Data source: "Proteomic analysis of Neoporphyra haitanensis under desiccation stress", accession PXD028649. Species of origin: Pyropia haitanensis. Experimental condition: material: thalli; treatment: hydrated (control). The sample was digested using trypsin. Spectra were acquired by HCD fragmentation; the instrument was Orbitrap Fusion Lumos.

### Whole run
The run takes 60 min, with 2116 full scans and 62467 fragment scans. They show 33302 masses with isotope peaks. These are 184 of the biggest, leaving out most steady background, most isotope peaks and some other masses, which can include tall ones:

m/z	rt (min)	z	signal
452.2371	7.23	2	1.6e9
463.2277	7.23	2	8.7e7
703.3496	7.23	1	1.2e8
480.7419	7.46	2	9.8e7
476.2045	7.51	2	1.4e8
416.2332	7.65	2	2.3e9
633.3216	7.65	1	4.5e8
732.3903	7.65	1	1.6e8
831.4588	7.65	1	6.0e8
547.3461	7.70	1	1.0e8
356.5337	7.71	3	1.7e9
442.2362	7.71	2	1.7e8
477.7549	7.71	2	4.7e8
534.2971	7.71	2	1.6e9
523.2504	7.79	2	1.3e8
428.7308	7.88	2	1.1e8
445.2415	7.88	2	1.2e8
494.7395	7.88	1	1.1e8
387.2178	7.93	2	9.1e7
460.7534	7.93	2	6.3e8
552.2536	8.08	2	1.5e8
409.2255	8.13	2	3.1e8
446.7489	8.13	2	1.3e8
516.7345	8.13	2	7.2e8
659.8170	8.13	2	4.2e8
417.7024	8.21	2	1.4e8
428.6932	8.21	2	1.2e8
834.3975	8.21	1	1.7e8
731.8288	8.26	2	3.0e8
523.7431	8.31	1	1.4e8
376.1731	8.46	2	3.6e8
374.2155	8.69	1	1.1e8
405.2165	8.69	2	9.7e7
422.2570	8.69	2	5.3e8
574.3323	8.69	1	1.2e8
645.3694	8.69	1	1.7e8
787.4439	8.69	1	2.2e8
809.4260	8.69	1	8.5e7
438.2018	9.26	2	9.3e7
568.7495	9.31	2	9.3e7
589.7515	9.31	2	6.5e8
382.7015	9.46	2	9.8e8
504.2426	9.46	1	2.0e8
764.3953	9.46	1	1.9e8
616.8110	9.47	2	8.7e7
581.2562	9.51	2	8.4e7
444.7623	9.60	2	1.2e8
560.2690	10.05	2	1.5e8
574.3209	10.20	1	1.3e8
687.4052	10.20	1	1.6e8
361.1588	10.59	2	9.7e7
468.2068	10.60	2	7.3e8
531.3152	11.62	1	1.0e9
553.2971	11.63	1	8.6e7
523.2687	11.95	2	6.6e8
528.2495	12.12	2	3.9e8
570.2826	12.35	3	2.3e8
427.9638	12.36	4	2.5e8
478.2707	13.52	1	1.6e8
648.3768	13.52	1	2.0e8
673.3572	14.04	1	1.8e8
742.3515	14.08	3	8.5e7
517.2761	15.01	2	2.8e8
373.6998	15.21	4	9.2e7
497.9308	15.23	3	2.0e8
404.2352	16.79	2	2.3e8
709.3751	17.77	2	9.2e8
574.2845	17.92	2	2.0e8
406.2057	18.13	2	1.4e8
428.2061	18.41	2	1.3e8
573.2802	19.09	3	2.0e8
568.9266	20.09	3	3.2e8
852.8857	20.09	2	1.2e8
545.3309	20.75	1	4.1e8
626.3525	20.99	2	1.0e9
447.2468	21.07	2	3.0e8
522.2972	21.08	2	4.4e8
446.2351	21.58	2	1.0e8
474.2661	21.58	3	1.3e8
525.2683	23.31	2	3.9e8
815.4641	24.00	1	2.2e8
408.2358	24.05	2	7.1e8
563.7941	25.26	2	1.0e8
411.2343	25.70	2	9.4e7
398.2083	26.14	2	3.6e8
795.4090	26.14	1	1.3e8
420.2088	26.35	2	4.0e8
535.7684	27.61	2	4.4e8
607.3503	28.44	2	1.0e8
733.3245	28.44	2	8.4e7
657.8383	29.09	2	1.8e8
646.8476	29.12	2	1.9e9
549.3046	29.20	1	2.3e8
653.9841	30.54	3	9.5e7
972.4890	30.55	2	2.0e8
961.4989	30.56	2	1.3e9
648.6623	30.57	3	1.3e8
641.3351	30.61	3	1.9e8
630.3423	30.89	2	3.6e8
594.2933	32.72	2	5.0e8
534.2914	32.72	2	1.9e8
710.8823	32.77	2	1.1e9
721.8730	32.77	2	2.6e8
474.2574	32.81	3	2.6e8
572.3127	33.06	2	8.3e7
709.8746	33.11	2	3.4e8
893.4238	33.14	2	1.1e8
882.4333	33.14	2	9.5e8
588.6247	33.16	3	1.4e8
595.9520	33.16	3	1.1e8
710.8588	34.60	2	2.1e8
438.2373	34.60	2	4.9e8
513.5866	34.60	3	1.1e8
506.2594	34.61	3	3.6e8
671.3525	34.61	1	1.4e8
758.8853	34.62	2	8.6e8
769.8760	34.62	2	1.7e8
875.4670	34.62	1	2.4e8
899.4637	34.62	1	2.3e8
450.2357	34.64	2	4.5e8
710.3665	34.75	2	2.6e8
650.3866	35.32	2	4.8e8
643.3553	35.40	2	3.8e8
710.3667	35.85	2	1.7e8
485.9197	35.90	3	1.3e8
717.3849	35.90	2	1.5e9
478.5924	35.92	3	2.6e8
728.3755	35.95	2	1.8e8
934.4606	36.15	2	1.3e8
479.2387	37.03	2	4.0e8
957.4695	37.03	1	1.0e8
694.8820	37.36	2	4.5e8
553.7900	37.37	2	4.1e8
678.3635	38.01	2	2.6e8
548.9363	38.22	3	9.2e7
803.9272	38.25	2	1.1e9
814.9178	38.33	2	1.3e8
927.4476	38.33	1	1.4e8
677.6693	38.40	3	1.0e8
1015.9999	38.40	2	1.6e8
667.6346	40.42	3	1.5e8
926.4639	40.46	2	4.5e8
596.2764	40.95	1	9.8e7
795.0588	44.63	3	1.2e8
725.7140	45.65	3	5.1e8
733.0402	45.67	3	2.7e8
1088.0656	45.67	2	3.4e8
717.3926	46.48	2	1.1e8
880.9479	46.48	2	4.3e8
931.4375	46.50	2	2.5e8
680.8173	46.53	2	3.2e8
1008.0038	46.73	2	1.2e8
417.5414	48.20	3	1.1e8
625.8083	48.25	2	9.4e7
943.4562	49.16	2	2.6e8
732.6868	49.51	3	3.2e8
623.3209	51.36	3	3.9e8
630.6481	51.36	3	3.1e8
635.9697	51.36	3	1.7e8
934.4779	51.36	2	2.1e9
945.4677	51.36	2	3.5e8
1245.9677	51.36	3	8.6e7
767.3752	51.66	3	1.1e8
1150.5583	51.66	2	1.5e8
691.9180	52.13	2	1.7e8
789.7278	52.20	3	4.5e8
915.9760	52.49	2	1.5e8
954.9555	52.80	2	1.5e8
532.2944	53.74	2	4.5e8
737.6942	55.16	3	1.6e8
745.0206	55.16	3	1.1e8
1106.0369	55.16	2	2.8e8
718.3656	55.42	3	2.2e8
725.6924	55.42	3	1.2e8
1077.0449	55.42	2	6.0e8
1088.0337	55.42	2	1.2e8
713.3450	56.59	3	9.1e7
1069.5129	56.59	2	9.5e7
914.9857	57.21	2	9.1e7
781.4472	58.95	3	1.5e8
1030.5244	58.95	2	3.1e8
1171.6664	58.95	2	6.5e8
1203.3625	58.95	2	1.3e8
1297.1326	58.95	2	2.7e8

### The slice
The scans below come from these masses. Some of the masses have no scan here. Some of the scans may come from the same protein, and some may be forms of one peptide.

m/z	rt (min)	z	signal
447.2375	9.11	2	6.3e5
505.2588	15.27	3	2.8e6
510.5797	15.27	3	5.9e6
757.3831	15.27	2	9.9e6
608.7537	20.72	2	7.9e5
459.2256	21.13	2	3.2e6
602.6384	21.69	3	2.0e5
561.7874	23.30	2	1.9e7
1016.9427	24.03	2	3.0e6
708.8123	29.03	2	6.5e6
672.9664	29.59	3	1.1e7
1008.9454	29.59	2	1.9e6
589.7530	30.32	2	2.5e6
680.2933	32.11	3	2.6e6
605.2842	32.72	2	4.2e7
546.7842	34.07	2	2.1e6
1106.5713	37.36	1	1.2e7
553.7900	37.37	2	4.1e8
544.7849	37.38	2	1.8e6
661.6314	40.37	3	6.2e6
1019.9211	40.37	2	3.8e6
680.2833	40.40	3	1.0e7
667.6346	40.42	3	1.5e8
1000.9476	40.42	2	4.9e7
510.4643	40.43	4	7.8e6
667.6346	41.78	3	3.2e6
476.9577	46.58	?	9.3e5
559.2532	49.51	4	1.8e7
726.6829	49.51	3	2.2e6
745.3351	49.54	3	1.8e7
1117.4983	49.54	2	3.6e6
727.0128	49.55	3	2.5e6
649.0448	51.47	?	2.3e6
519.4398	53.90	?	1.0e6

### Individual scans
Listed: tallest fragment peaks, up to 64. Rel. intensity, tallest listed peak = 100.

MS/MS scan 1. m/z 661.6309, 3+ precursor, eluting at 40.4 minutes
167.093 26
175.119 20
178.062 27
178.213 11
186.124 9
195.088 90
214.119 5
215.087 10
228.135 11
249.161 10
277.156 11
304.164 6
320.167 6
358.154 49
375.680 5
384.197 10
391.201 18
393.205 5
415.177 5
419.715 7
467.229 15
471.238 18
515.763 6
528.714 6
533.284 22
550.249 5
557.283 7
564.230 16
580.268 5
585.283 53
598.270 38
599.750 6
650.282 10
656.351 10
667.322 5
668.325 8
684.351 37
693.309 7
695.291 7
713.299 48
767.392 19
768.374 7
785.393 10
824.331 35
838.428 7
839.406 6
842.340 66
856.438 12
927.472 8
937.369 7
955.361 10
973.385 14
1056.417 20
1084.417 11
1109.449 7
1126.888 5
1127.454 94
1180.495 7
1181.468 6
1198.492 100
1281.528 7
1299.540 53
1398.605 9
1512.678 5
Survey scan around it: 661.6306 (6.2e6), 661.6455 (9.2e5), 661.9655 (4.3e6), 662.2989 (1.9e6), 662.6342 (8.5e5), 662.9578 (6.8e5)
Annotated peaks: 167.093 a2, 175.119 y1, 186.124 internal NV-CO, 195.088 b2, 214.119 internal NV, 215.087 internal T(-h2o)M, 228.135 internal LN, 249.161 internal YL-CO, 277.156 internal YL, 304.164 y2, 358.154 b3, 384.197 b7-H2O^2, 391.201 internal YLN, 393.205 b7^2, 419.715 b8-H2O^2, 467.229 y3, 471.238 b4, 528.714 y8^2, 557.283 a5, 564.230 y9^2, 580.268 y4-H2O, 585.283 b5, 598.270 y4, 599.750 y10^2, 650.282 y11^2, 656.351 a6, 667.322 b6-NH3, 684.351 b6, 693.309 b13^2, 695.291 y5-H2O, 713.299 y5, 767.392 b7-H2O, 768.374 b7-NH3, 785.393 b7, 824.331 y6-H2O, 838.428 b8-H2O, 839.406 b8-NH3, 842.340 y6, 856.438 b8, 927.472 b9, 955.361 y7-H2O, 973.385 y7, 1056.417 y8, 1109.449 y9-H2O, 1127.454 y9, 1180.495 y10-H2O, 1181.468 y10-NH3, 1198.492 y10, 1281.528 y11-H2O, 1299.540 y11, 1398.605 y12, 1512.678 y13
Candidate peptides:
1) GHYLNVTAAT(-h2o)MEDMYER | probable
From: Ribulose bisphosphate carboxylase large chain (rbcL, Q760R5, Pyropia haitanensis)

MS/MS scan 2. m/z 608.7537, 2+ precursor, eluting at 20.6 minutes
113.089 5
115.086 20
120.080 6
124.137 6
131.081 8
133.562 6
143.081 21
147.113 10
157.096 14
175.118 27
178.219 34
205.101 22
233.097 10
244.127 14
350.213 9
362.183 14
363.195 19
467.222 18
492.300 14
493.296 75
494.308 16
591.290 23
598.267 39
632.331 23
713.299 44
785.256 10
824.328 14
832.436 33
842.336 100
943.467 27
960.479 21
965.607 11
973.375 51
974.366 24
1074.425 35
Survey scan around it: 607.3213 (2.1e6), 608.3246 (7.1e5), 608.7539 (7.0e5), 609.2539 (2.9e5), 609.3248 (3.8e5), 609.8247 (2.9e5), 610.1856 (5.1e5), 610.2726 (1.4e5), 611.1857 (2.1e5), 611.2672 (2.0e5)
Relative to scan 1, this peptide measures about 766.38 Da lighter. Shared peaks include scan 1's y1, y3, y4, y5, y6 and y7.
Annotated peaks: 115.086 a2, 143.081 b2, 175.118 y1, 205.101 internal TM-CO, 233.097 internal TM, 244.127 b3, 467.222 y3, 598.267 y4, 713.299 y5, 824.328 y6-H2O, 842.336 y6, 973.375 y7, 1074.425 y8
Candidate peptides:
1) AATMEDMYER | secure
From: Ribulose bisphosphate carboxylase large chain (rbcL, Q760R5, Pyropia haitanensis)

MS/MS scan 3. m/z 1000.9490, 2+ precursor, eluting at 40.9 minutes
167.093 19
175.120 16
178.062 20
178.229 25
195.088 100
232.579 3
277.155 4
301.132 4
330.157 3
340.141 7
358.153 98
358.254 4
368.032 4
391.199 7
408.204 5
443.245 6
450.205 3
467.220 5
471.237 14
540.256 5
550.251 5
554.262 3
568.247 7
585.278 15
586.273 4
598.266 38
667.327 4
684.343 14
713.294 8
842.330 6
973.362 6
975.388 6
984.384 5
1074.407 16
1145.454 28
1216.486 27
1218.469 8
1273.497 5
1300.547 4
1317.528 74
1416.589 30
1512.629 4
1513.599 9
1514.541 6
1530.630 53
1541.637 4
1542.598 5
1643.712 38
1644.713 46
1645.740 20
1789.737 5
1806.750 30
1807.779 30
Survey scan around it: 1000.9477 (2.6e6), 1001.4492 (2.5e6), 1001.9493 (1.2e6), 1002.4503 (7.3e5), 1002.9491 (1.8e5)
Relative to scan 1, the neutral mass is about 18.01 Da heavier. Shared peaks include that scan's b5, b6, y1, y3, y4, y5, y6 and y7. Moved by the same mass: that scan's y8 to 1074.407, y9 to 1145.454, y10 to 1216.486, y11 to 1317.528, y12 to 1416.589.
Annotated peaks: 167.093 a2, 175.120 y1, 195.088 b2, 277.155 internal YL, 330.157 a3, 340.141 b3-H2O, 358.153 b3, 391.199 internal YLN, 450.205 y3-NH3, 467.220 y3, 471.237 b4, 568.247 b5-NH3, 585.278 b5, 598.266 y4, 667.327 b6-NH3, 684.343 b6, 713.294 y5, 842.330 y6, 973.362 y7, 1074.407 y8, 1145.454 y9, 1216.486 y10, 1317.528 y11, 1416.589 y12, 1512.629 y13-H2O, 1513.599 y13-NH3, 1530.630 y13, 1643.712 y14, 1644.713 y14 isotope, 1789.737 y15-NH3
Candidate peptides:
1) GHYLNVTAATMEDMYER | secure
From: Ribulose bisphosphate carboxylase large chain (rbcL, Q760R5, Pyropia haitanensis)

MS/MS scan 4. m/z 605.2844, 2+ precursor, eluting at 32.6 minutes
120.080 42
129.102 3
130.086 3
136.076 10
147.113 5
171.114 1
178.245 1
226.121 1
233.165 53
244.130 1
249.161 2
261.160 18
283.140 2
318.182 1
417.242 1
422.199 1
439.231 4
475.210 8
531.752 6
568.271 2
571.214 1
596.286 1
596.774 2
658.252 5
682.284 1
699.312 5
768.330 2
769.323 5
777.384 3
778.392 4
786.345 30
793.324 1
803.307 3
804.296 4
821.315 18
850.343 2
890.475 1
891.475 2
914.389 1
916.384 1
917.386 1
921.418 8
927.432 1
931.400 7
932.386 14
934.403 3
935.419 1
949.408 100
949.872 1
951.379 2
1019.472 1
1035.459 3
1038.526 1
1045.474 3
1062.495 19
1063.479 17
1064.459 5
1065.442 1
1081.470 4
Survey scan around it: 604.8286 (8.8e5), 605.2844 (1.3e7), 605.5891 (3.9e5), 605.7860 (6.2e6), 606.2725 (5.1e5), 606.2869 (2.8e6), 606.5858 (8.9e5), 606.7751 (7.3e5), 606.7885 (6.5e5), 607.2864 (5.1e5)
Annotated peaks: 120.080 imm. F, 129.102 y1-H2O, 130.086 y1-NH3, 136.076 imm. Y, 147.113 y1, 233.165 a2, 244.130 y2-NH3, 261.160 b2, 417.242 y4, 475.210 y8^2, 531.752 y9^2, 568.271 y5, 596.286 precursor-H2O^2, 596.774 precursor-NH3^2, 682.284 y6-NH3, 699.312 y6, 768.330 y7-H2O, 769.323 y7-NH3, 786.345 y7, 793.324 b6, 850.343 b7, 921.418 a8, 931.400 b8-H2O, 932.386 y8-NH3, 949.408 b8, 1045.474 y9-NH3, 1062.495 y9
Candidate peptides:
1) FLYSMEGVNK + a sodium ion in place of a proton (+21.982 Da) (site open) | probable
From: Ribulose bisphosphate carboxylase large chain (rbcL, Q760R5, Pyropia haitanensis)

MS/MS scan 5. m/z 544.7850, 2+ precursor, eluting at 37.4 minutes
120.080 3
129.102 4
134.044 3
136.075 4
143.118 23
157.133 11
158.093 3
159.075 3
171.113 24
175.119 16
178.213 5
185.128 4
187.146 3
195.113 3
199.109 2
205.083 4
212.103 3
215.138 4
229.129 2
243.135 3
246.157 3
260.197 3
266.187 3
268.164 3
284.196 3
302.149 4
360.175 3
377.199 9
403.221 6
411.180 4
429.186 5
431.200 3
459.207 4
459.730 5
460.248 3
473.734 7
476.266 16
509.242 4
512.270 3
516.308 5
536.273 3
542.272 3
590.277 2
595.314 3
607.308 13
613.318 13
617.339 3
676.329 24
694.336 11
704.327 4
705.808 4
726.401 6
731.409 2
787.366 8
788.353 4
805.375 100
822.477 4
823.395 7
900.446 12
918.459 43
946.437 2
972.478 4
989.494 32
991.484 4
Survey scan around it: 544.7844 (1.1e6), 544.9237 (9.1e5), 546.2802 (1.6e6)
Annotated peaks: 143.118 a2, 157.133 internal AL-CO, 158.093 y1-NH3, 171.113 b2, 175.119 y1, 185.128 internal AL, 215.138 internal LE-CO, 229.129 y2-NH3, 243.135 internal LE, 246.157 y2, 266.187 b3-H2O, 284.196 b3, 360.175 y3-NH3, 377.199 y3, 459.730 y8^2, 476.266 y4, 536.273 precursor-NH3^2, 590.277 y5-NH3, 607.308 y5, 676.329 y6, 787.366 y7-H2O, 788.353 y7-NH3, 805.375 y7, 900.446 y8-H2O, 918.459 y8, 972.478 y9-NH3, 989.494 y9
Candidate peptides:
1) VALES(-h2o)MVMAR | favoured
2) VALE(-h2o)SMVMAR | outside chance
Localization is not certain.
From: Ribulose bisphosphate carboxylase large chain (rbcL, Q760R5, Pyropia haitanensis)

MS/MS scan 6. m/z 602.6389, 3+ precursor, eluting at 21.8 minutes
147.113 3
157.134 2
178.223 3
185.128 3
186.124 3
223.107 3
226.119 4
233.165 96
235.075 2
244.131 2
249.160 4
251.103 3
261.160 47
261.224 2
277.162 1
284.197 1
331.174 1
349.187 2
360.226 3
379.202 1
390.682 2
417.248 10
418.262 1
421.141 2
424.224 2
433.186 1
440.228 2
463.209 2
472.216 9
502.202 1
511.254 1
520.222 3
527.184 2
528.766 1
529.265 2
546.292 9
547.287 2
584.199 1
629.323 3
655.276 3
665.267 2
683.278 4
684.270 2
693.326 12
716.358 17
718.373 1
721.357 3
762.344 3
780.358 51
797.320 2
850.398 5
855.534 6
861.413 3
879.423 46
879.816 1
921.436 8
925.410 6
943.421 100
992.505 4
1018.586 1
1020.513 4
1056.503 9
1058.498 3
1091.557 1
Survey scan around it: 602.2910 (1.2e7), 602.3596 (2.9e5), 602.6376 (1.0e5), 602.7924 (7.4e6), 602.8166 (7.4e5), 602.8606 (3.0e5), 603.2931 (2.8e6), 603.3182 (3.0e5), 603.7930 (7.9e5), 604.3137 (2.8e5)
Annotated peaks: 147.113 y1, 223.107 internal YS-CO, 235.075 internal SM(ox), 244.131 y2-NH3, 251.103 internal YS, 261.160 y2, 360.226 y3, 390.682 y7^2, 417.248 y4, 421.141 internal SM(ox)EG, 424.224 internal FLY, 463.209 y8-H2O^2, 472.216 y8^2, 511.254 internal FLYS, 527.184 internal YSM(ox)E, 529.265 y5-NH3, 546.292 y5, 547.287 b8-NH3^2, 629.323 y6-CH4SO, 693.326 y6, 716.358 y7-CH4SO, 762.344 y7-H2O, 780.358 y7, 879.423 y8-CH4SO, 925.410 y8-H2O, 943.421 y8, 992.505 y9-CH4SO, 1056.503 y9
Candidate peptides:
1) WKERFLYSM(ox)EGVNK at M+3 | secure
From: Ribulose bisphosphate carboxylase large chain (rbcL, Q760R5, Pyropia haitanensis)

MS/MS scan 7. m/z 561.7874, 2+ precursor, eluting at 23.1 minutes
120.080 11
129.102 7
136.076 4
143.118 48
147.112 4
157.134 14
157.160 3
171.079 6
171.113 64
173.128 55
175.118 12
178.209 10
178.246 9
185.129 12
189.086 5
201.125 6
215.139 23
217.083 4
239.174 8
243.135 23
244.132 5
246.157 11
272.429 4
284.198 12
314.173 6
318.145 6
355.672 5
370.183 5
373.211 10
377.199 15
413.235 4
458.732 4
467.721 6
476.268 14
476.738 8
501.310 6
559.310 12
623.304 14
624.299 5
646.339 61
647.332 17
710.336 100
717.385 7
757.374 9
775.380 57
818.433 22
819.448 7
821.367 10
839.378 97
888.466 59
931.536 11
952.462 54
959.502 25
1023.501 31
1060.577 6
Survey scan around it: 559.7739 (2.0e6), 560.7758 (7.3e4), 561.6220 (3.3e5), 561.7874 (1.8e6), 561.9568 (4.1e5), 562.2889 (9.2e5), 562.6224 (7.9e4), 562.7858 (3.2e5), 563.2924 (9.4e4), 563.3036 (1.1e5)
Annotated peaks: 143.118 a2, 157.134 internal AL-CO, 171.113 b2, 175.118 y1, 185.129 internal AL, 189.086 internal ES-CO, 215.139 internal LE-CO, 217.083 internal ES, 243.135 internal LE, 246.157 y2, 284.198 b3, 314.173 internal ALE, 355.672 y6^2, 377.199 y3, 476.268 y4, 476.738 y8^2, 623.304 y5, 646.339 y6-CH4SO, 710.336 y6, 775.380 y7-CH4SO, 821.367 y7-H2O, 839.378 y7, 888.466 y8-CH4SO, 952.462 y8, 959.502 y9-CH4SO, 1023.501 y9
Candidate peptides:
1) VALESM(ox)VMAR | secure
From: Ribulose bisphosphate carboxylase large chain (rbcL, Q760R5, Pyropia haitanensis)

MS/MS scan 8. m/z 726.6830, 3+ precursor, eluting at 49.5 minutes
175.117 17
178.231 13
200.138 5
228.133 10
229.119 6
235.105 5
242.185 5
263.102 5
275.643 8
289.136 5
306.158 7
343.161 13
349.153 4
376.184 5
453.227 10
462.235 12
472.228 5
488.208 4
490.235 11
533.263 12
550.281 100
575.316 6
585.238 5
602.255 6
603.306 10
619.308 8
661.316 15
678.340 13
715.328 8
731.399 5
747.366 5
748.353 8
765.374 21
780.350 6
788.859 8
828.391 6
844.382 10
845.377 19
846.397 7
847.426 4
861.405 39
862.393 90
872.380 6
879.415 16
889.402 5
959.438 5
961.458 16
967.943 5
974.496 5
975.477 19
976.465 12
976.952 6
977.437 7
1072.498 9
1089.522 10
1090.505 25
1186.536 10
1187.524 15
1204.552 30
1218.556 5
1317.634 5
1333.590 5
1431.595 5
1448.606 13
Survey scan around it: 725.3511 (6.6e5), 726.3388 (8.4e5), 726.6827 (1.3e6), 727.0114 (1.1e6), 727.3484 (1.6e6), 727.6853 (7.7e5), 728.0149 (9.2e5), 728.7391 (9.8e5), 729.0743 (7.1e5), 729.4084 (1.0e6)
Annotated peaks: 175.117 y1, 200.138 a3, 228.133 b3, 229.119 internal LD, 242.185 internal LK, 263.102 internal DF, 275.643 y4^2, 289.136 y2-NH3, 306.158 y2, 343.161 b4, 376.184 internal LDF, 453.227 y3, 462.235 a5, 472.228 b5-H2O, 490.235 b5, 533.263 y4-NH3, 550.281 y4, 575.316 a6, 603.306 b6, 661.316 y5-NH3, 678.340 y5, 731.399 b7, 747.366 y6, 844.382 y7-NH3, 861.405 y7, 961.458 b9, 974.496 y8, 1072.498 b10-H2O, 1089.522 precursor^2, 1090.505 b10, 1186.536 b11-H2O, 1187.524 b11-NH3, 1204.552 b11, 1317.634 b12
Candidate peptides:
1) GGLDFLKDDENINS(-h2o)QPFMR | favoured
From: Ribulose bisphosphate carboxylase large chain (rbcL, Q760R5, Pyropia haitanensis), if the peptide is right

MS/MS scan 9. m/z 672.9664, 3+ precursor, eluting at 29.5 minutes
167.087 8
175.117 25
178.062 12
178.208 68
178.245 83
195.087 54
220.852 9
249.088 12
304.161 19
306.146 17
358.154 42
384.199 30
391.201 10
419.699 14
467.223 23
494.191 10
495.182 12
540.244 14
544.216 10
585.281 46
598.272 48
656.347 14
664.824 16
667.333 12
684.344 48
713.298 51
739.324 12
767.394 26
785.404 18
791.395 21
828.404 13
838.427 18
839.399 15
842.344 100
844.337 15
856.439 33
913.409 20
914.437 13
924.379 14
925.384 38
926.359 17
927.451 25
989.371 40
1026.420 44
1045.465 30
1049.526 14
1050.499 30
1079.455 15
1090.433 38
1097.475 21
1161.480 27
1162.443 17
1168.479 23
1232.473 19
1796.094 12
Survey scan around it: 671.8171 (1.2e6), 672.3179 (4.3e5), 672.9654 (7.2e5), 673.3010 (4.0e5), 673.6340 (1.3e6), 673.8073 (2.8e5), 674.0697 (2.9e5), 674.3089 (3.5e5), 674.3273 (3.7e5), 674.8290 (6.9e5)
Compared with scan 3, this peptide measures about 15.99 Da heavier. The peaks in common include scan 3's b3, b5, b6, y1, y3, y4, y5 and y6. Moved by the same mass: scan 3's y7 to 989.371, y10 to 1232.473.
Annotated peaks: 175.117 y1, 195.087 b2, 304.161 y2, 358.154 b3, 384.199 b7-H2O^2, 391.201 internal YLN, 467.223 y3, 495.182 y7^2, 585.281 b5, 598.272 y4, 667.333 b6-NH3, 684.344 b6, 713.298 y5, 767.394 b7-H2O, 785.404 b7, 838.427 b8-H2O, 839.399 b8-NH3, 842.344 y6, 856.439 b8, 927.451 b9, 989.371 y7, 1026.420 y8-CH4SO, 1090.433 y8, 1232.473 y10
Candidate peptides:
1) GHYLNVTAATM(ox)EDMYER | secure
From: Ribulose bisphosphate carboxylase large chain (rbcL, Q760R5, Pyropia haitanensis)

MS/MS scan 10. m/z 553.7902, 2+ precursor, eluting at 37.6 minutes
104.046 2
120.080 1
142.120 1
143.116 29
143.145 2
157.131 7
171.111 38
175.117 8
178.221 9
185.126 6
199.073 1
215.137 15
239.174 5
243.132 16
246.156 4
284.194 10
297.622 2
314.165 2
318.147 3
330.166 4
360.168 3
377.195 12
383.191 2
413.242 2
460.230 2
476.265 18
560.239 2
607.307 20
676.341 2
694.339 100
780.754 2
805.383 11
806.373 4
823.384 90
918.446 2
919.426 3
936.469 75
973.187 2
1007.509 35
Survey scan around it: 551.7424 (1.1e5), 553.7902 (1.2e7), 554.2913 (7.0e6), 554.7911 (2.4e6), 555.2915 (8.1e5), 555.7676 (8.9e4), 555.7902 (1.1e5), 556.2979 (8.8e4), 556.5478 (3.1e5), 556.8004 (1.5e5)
Compared with scan 7, this peptide measures about 15.99 Da lighter. Recurring here: scan 7's b2, b3, y1, y2, y3 and y4. Shifted by that mass: that scan's y5 to 607.307, y6 to 694.339, y7 to 823.384, y8 to 936.469, y9 to 1007.509.
Annotated peaks: 143.116 a2, 171.111 b2, 175.117 y1, 246.156 y2, 284.194 b3, 318.147 internal SMV, 330.166 internal LES, 360.168 y3-NH3, 377.195 y3, 413.242 b4, 460.230 y8-NH3^2, 476.265 y4, 607.307 y5, 694.339 y6, 805.383 y7-H2O, 823.384 y7, 918.446 y8-H2O, 919.426 y8-NH3, 936.469 y8, 1007.509 y9
Candidate peptides:
1) VALESMVMAR | secure
From: Ribulose bisphosphate carboxylase large chain (rbcL, Q760R5, Pyropia haitanensis)

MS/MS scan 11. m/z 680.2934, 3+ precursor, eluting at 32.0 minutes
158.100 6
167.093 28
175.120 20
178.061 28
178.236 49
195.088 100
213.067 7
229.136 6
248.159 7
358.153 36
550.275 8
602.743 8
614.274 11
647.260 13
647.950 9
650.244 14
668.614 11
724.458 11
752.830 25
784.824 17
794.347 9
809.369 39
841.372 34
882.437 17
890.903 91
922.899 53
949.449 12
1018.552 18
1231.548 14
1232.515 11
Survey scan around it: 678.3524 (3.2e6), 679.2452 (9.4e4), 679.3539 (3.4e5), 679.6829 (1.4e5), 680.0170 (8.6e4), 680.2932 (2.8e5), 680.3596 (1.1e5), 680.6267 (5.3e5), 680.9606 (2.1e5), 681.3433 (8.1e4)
Annotated peaks: -
Candidate peptides: none found

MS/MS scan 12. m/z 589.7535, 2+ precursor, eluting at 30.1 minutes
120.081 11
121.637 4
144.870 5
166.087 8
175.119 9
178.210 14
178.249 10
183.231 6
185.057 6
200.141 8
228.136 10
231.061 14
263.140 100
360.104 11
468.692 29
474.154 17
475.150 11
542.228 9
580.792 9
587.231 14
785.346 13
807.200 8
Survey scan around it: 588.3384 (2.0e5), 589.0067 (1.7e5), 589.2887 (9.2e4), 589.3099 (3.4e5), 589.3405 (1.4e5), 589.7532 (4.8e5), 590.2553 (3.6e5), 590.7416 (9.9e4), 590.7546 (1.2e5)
Annotated peaks: 120.081 imm. F, 166.087 y1, 200.141 internal NI-CO, 228.136 internal NI, 231.061 b2, 263.140 y2, 360.104 b3, 474.154 b4, 587.231 b5
Candidate peptides:
1) DDENINSQPF | secure
From: Ribulose bisphosphate carboxylase large chain (rbcL, Q760R5, Pyropia haitanensis)

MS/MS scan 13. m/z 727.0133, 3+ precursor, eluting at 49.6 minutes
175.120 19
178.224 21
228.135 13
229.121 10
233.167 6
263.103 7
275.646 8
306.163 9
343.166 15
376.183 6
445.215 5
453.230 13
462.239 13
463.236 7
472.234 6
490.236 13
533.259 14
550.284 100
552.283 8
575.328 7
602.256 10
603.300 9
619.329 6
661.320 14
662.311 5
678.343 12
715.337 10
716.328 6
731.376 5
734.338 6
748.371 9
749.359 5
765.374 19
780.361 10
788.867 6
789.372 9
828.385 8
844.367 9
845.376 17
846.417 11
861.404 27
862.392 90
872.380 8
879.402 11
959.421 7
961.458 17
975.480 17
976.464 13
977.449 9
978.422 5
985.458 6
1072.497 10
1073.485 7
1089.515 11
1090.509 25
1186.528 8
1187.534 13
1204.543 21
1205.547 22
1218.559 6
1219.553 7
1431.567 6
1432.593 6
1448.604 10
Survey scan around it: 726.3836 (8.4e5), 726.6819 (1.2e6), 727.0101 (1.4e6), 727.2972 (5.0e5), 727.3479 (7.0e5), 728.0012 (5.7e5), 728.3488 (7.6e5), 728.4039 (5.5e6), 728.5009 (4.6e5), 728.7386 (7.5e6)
Annotated peaks: 175.120 y1, 228.135 b3, 229.121 internal LD, 263.103 internal DF, 275.646 y4^2, 306.163 y2, 343.166 b4, 453.230 y3, 462.239 a5, 472.234 b9-H2O^2, 490.236 b5, 533.259 y4-NH3, 550.284 y4, 661.320 y5-NH3, 678.343 y5, 765.374 y6, 780.361 y13-NH3^2, 788.867 y13^2, 789.372 y13^2 isotope, 844.367 y7-H2O, 845.376 y7-NH3, 862.392 y7, 961.458 b9, 975.480 y8, 976.464 y16^2, 1072.497 b10-H2O, 1073.485 b10-NH3, 1089.515 y9, 1090.509 b10, 1186.528 b11-H2O, 1187.534 b11-NH3, 1204.543 b11, 1205.547 b11 isotope, 1218.559 y10, 1219.553 y10 isotope, 1431.567 y12-NH3, 1448.604 y12
Candidate peptides:
1) GGLDFLKDDENIN(-nh3)SQPFMR | favoured
From: Ribulose bisphosphate carboxylase large chain (rbcL, Q760R5, Pyropia haitanensis), if the peptide is right

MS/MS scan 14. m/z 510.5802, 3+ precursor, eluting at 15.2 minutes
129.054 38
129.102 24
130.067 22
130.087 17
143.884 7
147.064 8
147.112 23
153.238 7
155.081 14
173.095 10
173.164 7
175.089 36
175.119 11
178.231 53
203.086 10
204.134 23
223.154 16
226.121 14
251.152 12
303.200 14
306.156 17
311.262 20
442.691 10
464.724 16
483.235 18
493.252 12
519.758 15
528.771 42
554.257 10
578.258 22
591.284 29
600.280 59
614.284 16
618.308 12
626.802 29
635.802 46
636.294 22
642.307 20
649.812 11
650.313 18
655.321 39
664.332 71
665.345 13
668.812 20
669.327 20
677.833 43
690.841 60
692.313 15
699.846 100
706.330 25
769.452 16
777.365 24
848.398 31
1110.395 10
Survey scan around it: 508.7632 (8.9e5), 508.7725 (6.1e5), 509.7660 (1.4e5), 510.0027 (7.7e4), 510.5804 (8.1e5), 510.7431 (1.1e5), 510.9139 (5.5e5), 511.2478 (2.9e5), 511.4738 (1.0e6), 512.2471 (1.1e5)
Annotated peaks: -
Candidate peptides: no reliable match

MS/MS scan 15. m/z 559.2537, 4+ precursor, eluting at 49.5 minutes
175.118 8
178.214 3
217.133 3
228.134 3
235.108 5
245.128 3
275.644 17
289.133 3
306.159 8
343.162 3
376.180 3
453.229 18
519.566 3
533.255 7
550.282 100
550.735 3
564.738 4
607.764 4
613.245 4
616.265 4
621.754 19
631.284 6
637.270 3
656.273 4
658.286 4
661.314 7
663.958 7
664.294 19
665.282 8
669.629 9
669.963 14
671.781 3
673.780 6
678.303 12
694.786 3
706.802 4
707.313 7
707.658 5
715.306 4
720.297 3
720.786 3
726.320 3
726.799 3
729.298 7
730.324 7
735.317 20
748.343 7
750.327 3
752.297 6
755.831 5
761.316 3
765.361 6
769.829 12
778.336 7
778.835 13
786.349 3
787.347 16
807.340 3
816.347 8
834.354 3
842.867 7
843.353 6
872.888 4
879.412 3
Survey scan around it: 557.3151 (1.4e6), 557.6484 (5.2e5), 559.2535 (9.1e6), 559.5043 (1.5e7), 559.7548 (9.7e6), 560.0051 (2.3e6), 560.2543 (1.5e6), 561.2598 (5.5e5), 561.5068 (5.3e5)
Annotated peaks: 175.118 y1, 217.133 internal PF-CO, 228.134 b3, 245.128 internal PF, 275.644 y4^2, 289.133 y2-NH3, 306.159 y2, 343.162 b4, 453.229 y3, 533.255 y4-NH3, 550.282 y4, 564.738 b10^2, 613.245 b11-NH3^2, 621.754 b11^2, 631.284 y15^3, 637.270 y10^2, 661.314 y5-NH3, 669.629 y16^3, 669.963 y16^3 isotope, 678.303 b12^2, 694.786 y11^2, 707.313 y17^3, 726.320 y18^3, 726.799 b13-NH3^2, 735.317 b13^2, 748.343 y6-NH3, 752.297 y12^2, 765.361 y6, 769.829 b14-H2O^2, 778.835 b14^2, 807.340 y13-H2O^2, 816.347 y13^2, 834.354 b15-NH3^2, 842.867 b15^2, 872.888 y14^2, 879.412 y7
Candidate peptides:
1) GGLDFLKDDENINSQPFMR with a calcium ion in place of two protons (+37.947 Da) (unlocalised) | probable
From: Ribulose bisphosphate carboxylase large chain (rbcL, Q760R5, Pyropia haitanensis)

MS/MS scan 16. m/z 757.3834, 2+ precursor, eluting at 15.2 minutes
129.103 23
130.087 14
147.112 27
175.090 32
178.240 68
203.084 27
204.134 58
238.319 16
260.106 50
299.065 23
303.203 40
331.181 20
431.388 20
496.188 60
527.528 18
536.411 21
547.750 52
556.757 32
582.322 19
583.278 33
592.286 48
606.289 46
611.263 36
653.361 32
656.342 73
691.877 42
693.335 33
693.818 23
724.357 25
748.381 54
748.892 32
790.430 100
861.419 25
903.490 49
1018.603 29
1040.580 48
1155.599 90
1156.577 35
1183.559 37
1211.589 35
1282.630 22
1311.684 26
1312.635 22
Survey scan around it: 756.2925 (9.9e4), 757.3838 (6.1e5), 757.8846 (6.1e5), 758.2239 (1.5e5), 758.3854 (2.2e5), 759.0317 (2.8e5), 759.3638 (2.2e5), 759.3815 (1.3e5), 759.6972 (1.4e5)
Annotated peaks: -
Candidate peptides: unassigned

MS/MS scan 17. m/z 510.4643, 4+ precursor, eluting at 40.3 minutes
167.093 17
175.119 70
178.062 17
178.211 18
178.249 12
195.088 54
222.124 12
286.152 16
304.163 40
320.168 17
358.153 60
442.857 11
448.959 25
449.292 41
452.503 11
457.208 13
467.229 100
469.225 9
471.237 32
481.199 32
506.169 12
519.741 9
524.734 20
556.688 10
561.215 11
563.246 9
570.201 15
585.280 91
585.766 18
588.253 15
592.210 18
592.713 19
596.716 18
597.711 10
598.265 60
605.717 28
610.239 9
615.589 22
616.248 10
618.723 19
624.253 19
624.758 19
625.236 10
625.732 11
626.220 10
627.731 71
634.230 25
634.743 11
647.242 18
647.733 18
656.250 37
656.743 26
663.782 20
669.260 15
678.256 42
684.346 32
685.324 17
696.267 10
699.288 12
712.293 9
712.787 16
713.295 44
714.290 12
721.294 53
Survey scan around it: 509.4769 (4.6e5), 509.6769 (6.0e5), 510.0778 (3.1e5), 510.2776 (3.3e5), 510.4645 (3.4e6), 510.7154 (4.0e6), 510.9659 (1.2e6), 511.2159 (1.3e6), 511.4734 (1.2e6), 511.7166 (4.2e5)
Compared with scan 3, this peptide measures about 37.94 Da heavier. Recurring here: that scan's b3, b4, b5, b6, y1, y3, y4 and y5.
Annotated peaks: 167.093 a2, 175.119 y1, 195.088 b2, 286.152 y2-H2O, 304.163 y2, 358.153 b3, 467.229 y3, 471.237 b4, 506.169 y7^2, 556.688 y8^2, 585.280 b5, 592.210 y9^2, 592.713 y9^2 isotope, 598.265 y4, 618.723 y10-H2O^2, 627.731 y10^2, 663.782 b12^2, 678.256 y11^2, 684.346 b6, 696.267 y5-NH3, 712.293 b13-H2O^2, 712.787 b13-NH3^2, 713.295 y5, 721.294 b13^2
Candidate peptides:
1) GHYLNVTAATMEDMYER plus a calcium ion in place of two protons (+37.947 Da), site not determined | probable
From: Ribulose bisphosphate carboxylase large chain (rbcL, Q760R5, Pyropia haitanensis)

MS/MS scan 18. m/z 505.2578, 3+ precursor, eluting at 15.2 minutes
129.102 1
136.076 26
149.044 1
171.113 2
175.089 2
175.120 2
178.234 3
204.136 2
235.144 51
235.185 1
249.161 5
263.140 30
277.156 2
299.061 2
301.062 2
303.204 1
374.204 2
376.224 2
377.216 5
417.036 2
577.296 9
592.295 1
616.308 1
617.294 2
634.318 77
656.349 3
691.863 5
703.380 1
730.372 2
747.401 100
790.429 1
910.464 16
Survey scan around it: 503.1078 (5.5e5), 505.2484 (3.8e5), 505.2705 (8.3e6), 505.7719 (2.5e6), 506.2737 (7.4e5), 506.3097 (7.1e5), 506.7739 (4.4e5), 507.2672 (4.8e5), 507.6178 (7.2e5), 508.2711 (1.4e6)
Annotated peaks: 129.102 y1-H2O, 175.089 a2, 204.136 y2, 303.204 y3, 656.349 y13^2, 691.863 y14^2
Candidate peptides:
1) MAGVDHIHAGTVVGK + a sodium ion in place of a proton (+21.982 Da) (site open) | uncertain
From: Ribulose bisphosphate carboxylase large chain (rbcL, Q760R5, Pyropia haitanensis), if the peptide is right

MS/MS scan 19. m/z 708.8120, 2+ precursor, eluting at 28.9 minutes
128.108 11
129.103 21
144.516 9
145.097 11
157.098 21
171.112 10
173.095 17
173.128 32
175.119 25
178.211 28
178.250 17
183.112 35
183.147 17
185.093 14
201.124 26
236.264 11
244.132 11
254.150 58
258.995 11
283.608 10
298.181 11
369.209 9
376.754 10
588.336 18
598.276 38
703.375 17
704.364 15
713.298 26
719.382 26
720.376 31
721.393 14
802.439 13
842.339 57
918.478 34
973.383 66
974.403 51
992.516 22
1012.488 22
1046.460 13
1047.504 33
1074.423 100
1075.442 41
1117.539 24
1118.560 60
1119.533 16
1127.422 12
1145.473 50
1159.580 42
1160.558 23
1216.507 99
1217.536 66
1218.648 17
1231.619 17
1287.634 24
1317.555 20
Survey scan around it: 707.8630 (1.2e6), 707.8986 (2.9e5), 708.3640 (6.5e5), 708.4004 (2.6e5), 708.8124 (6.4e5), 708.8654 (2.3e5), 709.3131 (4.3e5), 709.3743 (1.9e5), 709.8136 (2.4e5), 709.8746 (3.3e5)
Compared with scan 2, the neutral mass is about 200.12 Da heavier. Recurring here: scan 2's y1, y4, y5, y6, y7 and y8.
Annotated peaks: 145.097 internal TA-CO, 173.095 internal TA, 173.128 a2, 175.119 y1, 183.112 b2-H2O, 201.124 b2, 244.132 internal TAA, 254.150 b3-H2O, 598.276 y4, 713.298 y5, 842.339 y6, 973.383 y7, 1074.423 y8, 1145.473 y9, 1216.507 y10, 1317.555 y11
Candidate peptides:
1) VTAATMEDMYER | secure
From: Ribulose bisphosphate carboxylase large chain (rbcL, Q760R5, Pyropia haitanensis)

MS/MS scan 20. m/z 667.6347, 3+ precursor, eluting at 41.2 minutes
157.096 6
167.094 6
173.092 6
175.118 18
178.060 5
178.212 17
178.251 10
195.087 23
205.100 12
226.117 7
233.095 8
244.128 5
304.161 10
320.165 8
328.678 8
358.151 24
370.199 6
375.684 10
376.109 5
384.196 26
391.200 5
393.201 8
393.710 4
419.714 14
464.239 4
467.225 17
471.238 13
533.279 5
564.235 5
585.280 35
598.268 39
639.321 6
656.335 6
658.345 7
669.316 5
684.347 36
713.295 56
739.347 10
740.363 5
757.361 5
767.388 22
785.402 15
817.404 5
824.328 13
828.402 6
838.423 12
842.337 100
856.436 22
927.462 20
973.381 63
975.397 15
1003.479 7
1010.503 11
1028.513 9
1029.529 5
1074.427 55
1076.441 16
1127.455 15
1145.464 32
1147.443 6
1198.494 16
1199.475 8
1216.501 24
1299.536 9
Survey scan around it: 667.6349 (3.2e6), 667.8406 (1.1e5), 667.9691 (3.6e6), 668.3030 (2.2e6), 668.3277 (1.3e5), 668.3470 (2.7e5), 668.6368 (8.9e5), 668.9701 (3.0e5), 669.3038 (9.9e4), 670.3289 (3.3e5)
The same neutral mass as scan 3, in a different charge state and at about the same time. Shared peaks include that scan's y3, y4, y5, y6, y7, y8, y9 and y10.
Annotated peaks: 167.094 a2, 173.092 internal TA, 175.118 y1, 195.087 b2, 205.100 internal TM-CO, 226.117 internal TAA-H2O, 233.095 internal TM, 244.128 internal TAA, 304.161 y2, 358.151 b3, 384.196 b7-H2O^2, 391.200 internal YLN, 393.201 b7^2, 419.714 b8-H2O^2, 464.239 b9^2, 467.225 y3, 471.238 b4, 564.235 y9-H2O^2, 585.280 b5, 598.268 y4, 684.347 b6, 713.295 y5, 767.388 b7-H2O, 785.402 b7, 824.328 y6-H2O, 838.423 b8-H2O, 842.337 y6, 856.436 b8, 927.462 b9, 973.381 y7, 1010.503 b10-H2O, 1028.513 b10, 1074.427 y8, 1127.455 y9-H2O, 1145.464 y9, 1198.494 y10-H2O, 1199.475 y10-NH3, 1216.501 y10, 1299.536 y11-H2O
Candidate peptides:
1) GHYLNVTAATMEDMYER | secure
From: Ribulose bisphosphate carboxylase large chain (rbcL, Q760R5, Pyropia haitanensis)

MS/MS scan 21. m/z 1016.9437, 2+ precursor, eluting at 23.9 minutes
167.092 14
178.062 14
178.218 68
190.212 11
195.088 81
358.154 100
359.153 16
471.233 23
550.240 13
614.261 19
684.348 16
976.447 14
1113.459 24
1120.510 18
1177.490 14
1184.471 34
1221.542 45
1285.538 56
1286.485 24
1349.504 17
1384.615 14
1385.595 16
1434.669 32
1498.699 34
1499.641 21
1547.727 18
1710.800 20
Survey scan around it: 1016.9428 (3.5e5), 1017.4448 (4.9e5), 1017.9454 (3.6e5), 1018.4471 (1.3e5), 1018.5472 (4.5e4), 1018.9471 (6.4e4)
Against scan 9, the neutral mass is about 16.00 Da heavier. Shared peaks include scan 9's b2, b3 and b6. Shifted by that mass: scan 9's y4 to 614.261.
Annotated peaks: 167.092 a2, 195.088 b2, 358.154 b3, 471.233 b4, 614.261 y4, 684.348 b6, 1113.459 y9-CH4SO, 1285.538 y11-CH4SO, 1384.615 y12-CH4SO
Candidate peptides:
1) GHYLNVTAATM(ox)EDM(ox)YER | probable
From: Ribulose bisphosphate carboxylase large chain (rbcL, Q760R5, Pyropia haitanensis)

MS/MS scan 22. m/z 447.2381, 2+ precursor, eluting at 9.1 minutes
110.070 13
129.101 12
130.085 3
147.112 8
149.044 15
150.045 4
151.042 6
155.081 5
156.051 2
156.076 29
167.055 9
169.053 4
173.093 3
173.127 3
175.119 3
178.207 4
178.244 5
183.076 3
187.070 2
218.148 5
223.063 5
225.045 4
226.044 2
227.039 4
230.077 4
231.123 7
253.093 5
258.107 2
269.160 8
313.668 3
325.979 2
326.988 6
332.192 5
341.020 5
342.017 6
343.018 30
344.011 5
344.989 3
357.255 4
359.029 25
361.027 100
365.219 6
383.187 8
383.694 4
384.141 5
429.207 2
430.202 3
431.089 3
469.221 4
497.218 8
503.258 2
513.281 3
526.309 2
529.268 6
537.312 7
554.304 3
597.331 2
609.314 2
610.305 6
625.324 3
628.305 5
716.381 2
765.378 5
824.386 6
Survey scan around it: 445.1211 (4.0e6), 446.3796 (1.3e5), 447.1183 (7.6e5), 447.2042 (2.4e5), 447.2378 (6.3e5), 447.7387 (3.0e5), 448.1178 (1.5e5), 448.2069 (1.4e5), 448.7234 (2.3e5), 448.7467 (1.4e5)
Annotated peaks: 110.070 imm. H, 156.076 y1, 269.160 y2, 383.187 y6^2, 513.281 y4, 610.305 y5-H2O, 625.324 b5, 628.305 y5, 765.378 y6
Candidate peptides:
1) KHDMILH | probable
From: Ribulose bisphosphate carboxylase large chain (rbcL, Q760R5, Pyropia haitanensis)

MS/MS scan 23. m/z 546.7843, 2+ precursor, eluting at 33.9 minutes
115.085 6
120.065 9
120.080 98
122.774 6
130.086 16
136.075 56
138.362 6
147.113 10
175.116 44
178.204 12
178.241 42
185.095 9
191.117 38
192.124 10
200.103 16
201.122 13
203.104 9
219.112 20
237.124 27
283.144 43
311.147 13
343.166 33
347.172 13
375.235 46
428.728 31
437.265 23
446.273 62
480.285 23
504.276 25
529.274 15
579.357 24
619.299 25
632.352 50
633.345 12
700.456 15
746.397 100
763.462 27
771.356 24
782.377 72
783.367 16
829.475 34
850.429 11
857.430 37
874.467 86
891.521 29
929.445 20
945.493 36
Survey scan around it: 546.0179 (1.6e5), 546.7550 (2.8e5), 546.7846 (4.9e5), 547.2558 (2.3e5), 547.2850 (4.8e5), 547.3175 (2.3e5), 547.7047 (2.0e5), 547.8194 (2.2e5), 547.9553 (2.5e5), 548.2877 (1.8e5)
Annotated peaks: 120.080 imm. F, 175.116 y1, 191.117 a2, 200.103 internal AQ, 201.122 internal SL, 219.112 b2, 347.172 b3, 375.235 y3, 428.728 y7-H2O^2, 446.273 y4, 632.352 y5, 746.397 y6, 857.430 y7-NH3, 945.493 y8
Candidate peptides:
1) FAQNWASLR | secure
From: Ribulose bisphosphate carboxylase large chain (rbcL, Q760R5, Pyropia haitanensis)

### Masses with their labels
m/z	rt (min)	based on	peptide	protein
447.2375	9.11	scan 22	KHDMILH	rbcL
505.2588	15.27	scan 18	MAGVDHIHAGTVVGK with a sodium ion in place of a proton (+21.982 Da); the site is not settled (only a guess)	rbcL, if the peptide is right
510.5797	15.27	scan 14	unknown	-
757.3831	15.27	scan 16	unknown	-
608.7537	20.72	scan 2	AATMEDMYER	rbcL
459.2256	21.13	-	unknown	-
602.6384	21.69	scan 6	WKERFLYSM(ox)EGVNK at M+3	rbcL
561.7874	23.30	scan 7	VALESM(ox)VMAR	rbcL
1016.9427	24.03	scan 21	GHYLNVTAATM(ox)EDM(ox)YER	rbcL
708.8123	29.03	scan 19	VTAATMEDMYER	rbcL
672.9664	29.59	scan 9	GHYLNVTAATM(ox)EDMYER	rbcL
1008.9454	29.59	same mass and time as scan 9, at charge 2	GHYLNVTAATM(ox)EDMYER	rbcL
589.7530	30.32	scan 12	DDENINSQPF	rbcL
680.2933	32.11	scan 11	unknown	-
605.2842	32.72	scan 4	FLYSMEGVNK, carrying a sodium ion in place of a proton (+21.982 Da) at an undetermined site	rbcL
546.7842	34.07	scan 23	FAQNWASLR	rbcL
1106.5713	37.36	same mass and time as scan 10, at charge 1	VALESMVMAR	rbcL
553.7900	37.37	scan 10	VALESMVMAR	rbcL
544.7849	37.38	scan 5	VALES(-h2o)MVMAR (site uncertain)	rbcL
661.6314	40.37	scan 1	GHYLNVTAAT(-h2o)MEDMYER	rbcL
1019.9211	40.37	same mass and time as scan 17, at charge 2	GHYLNVTAATMEDMYER + a calcium ion in place of two protons (+37.947 Da) (site open)	rbcL
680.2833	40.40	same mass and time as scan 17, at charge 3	GHYLNVTAATMEDMYER plus a calcium ion in place of two protons (+37.947 Da), site not determined	rbcL
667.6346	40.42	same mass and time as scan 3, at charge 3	GHYLNVTAATMEDMYER	rbcL
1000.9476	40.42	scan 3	GHYLNVTAATMEDMYER	rbcL
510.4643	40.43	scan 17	GHYLNVTAATMEDMYER + a calcium ion in place of two protons (+37.947 Da) (site open)	rbcL
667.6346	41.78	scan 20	GHYLNVTAATMEDMYER	rbcL
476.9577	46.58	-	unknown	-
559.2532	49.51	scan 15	GGLDFLKDDENINSQPFMR, carrying a calcium ion in place of two protons (+37.947 Da) at an undetermined site	rbcL
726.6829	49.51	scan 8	GGLDFLKDDENINS(-h2o)QPFMR (uncertain)	rbcL, if the peptide is right
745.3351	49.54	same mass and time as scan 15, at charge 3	GGLDFLKDDENINSQPFMR, carrying a calcium ion in place of two protons (+37.947 Da) at an undetermined site	rbcL
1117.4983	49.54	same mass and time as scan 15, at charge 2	GGLDFLKDDENINSQPFMR and a calcium ion in place of two protons (+37.947 Da), position not fixed by the fragments	rbcL
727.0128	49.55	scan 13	GGLDFLKDDENIN(-nh3)SQPFMR (uncertain)	rbcL, if the peptide is right
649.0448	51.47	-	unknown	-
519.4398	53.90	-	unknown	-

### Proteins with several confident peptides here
- Scans 1, 2, 3, 4, 5, 6, 7, 9, 10, 12, 15, 17, 19, 20, 21, 22 and 23: 10 peptides of Ribulose bisphosphate carboxylase large chain (rbcL, Q760R5, Pyropia haitanensis). These scans cover residues 199-231, 241-257, 289-295, 367-375 and 425-434 of its 488 residues. Scans 8, 13 and 18 may belong here too.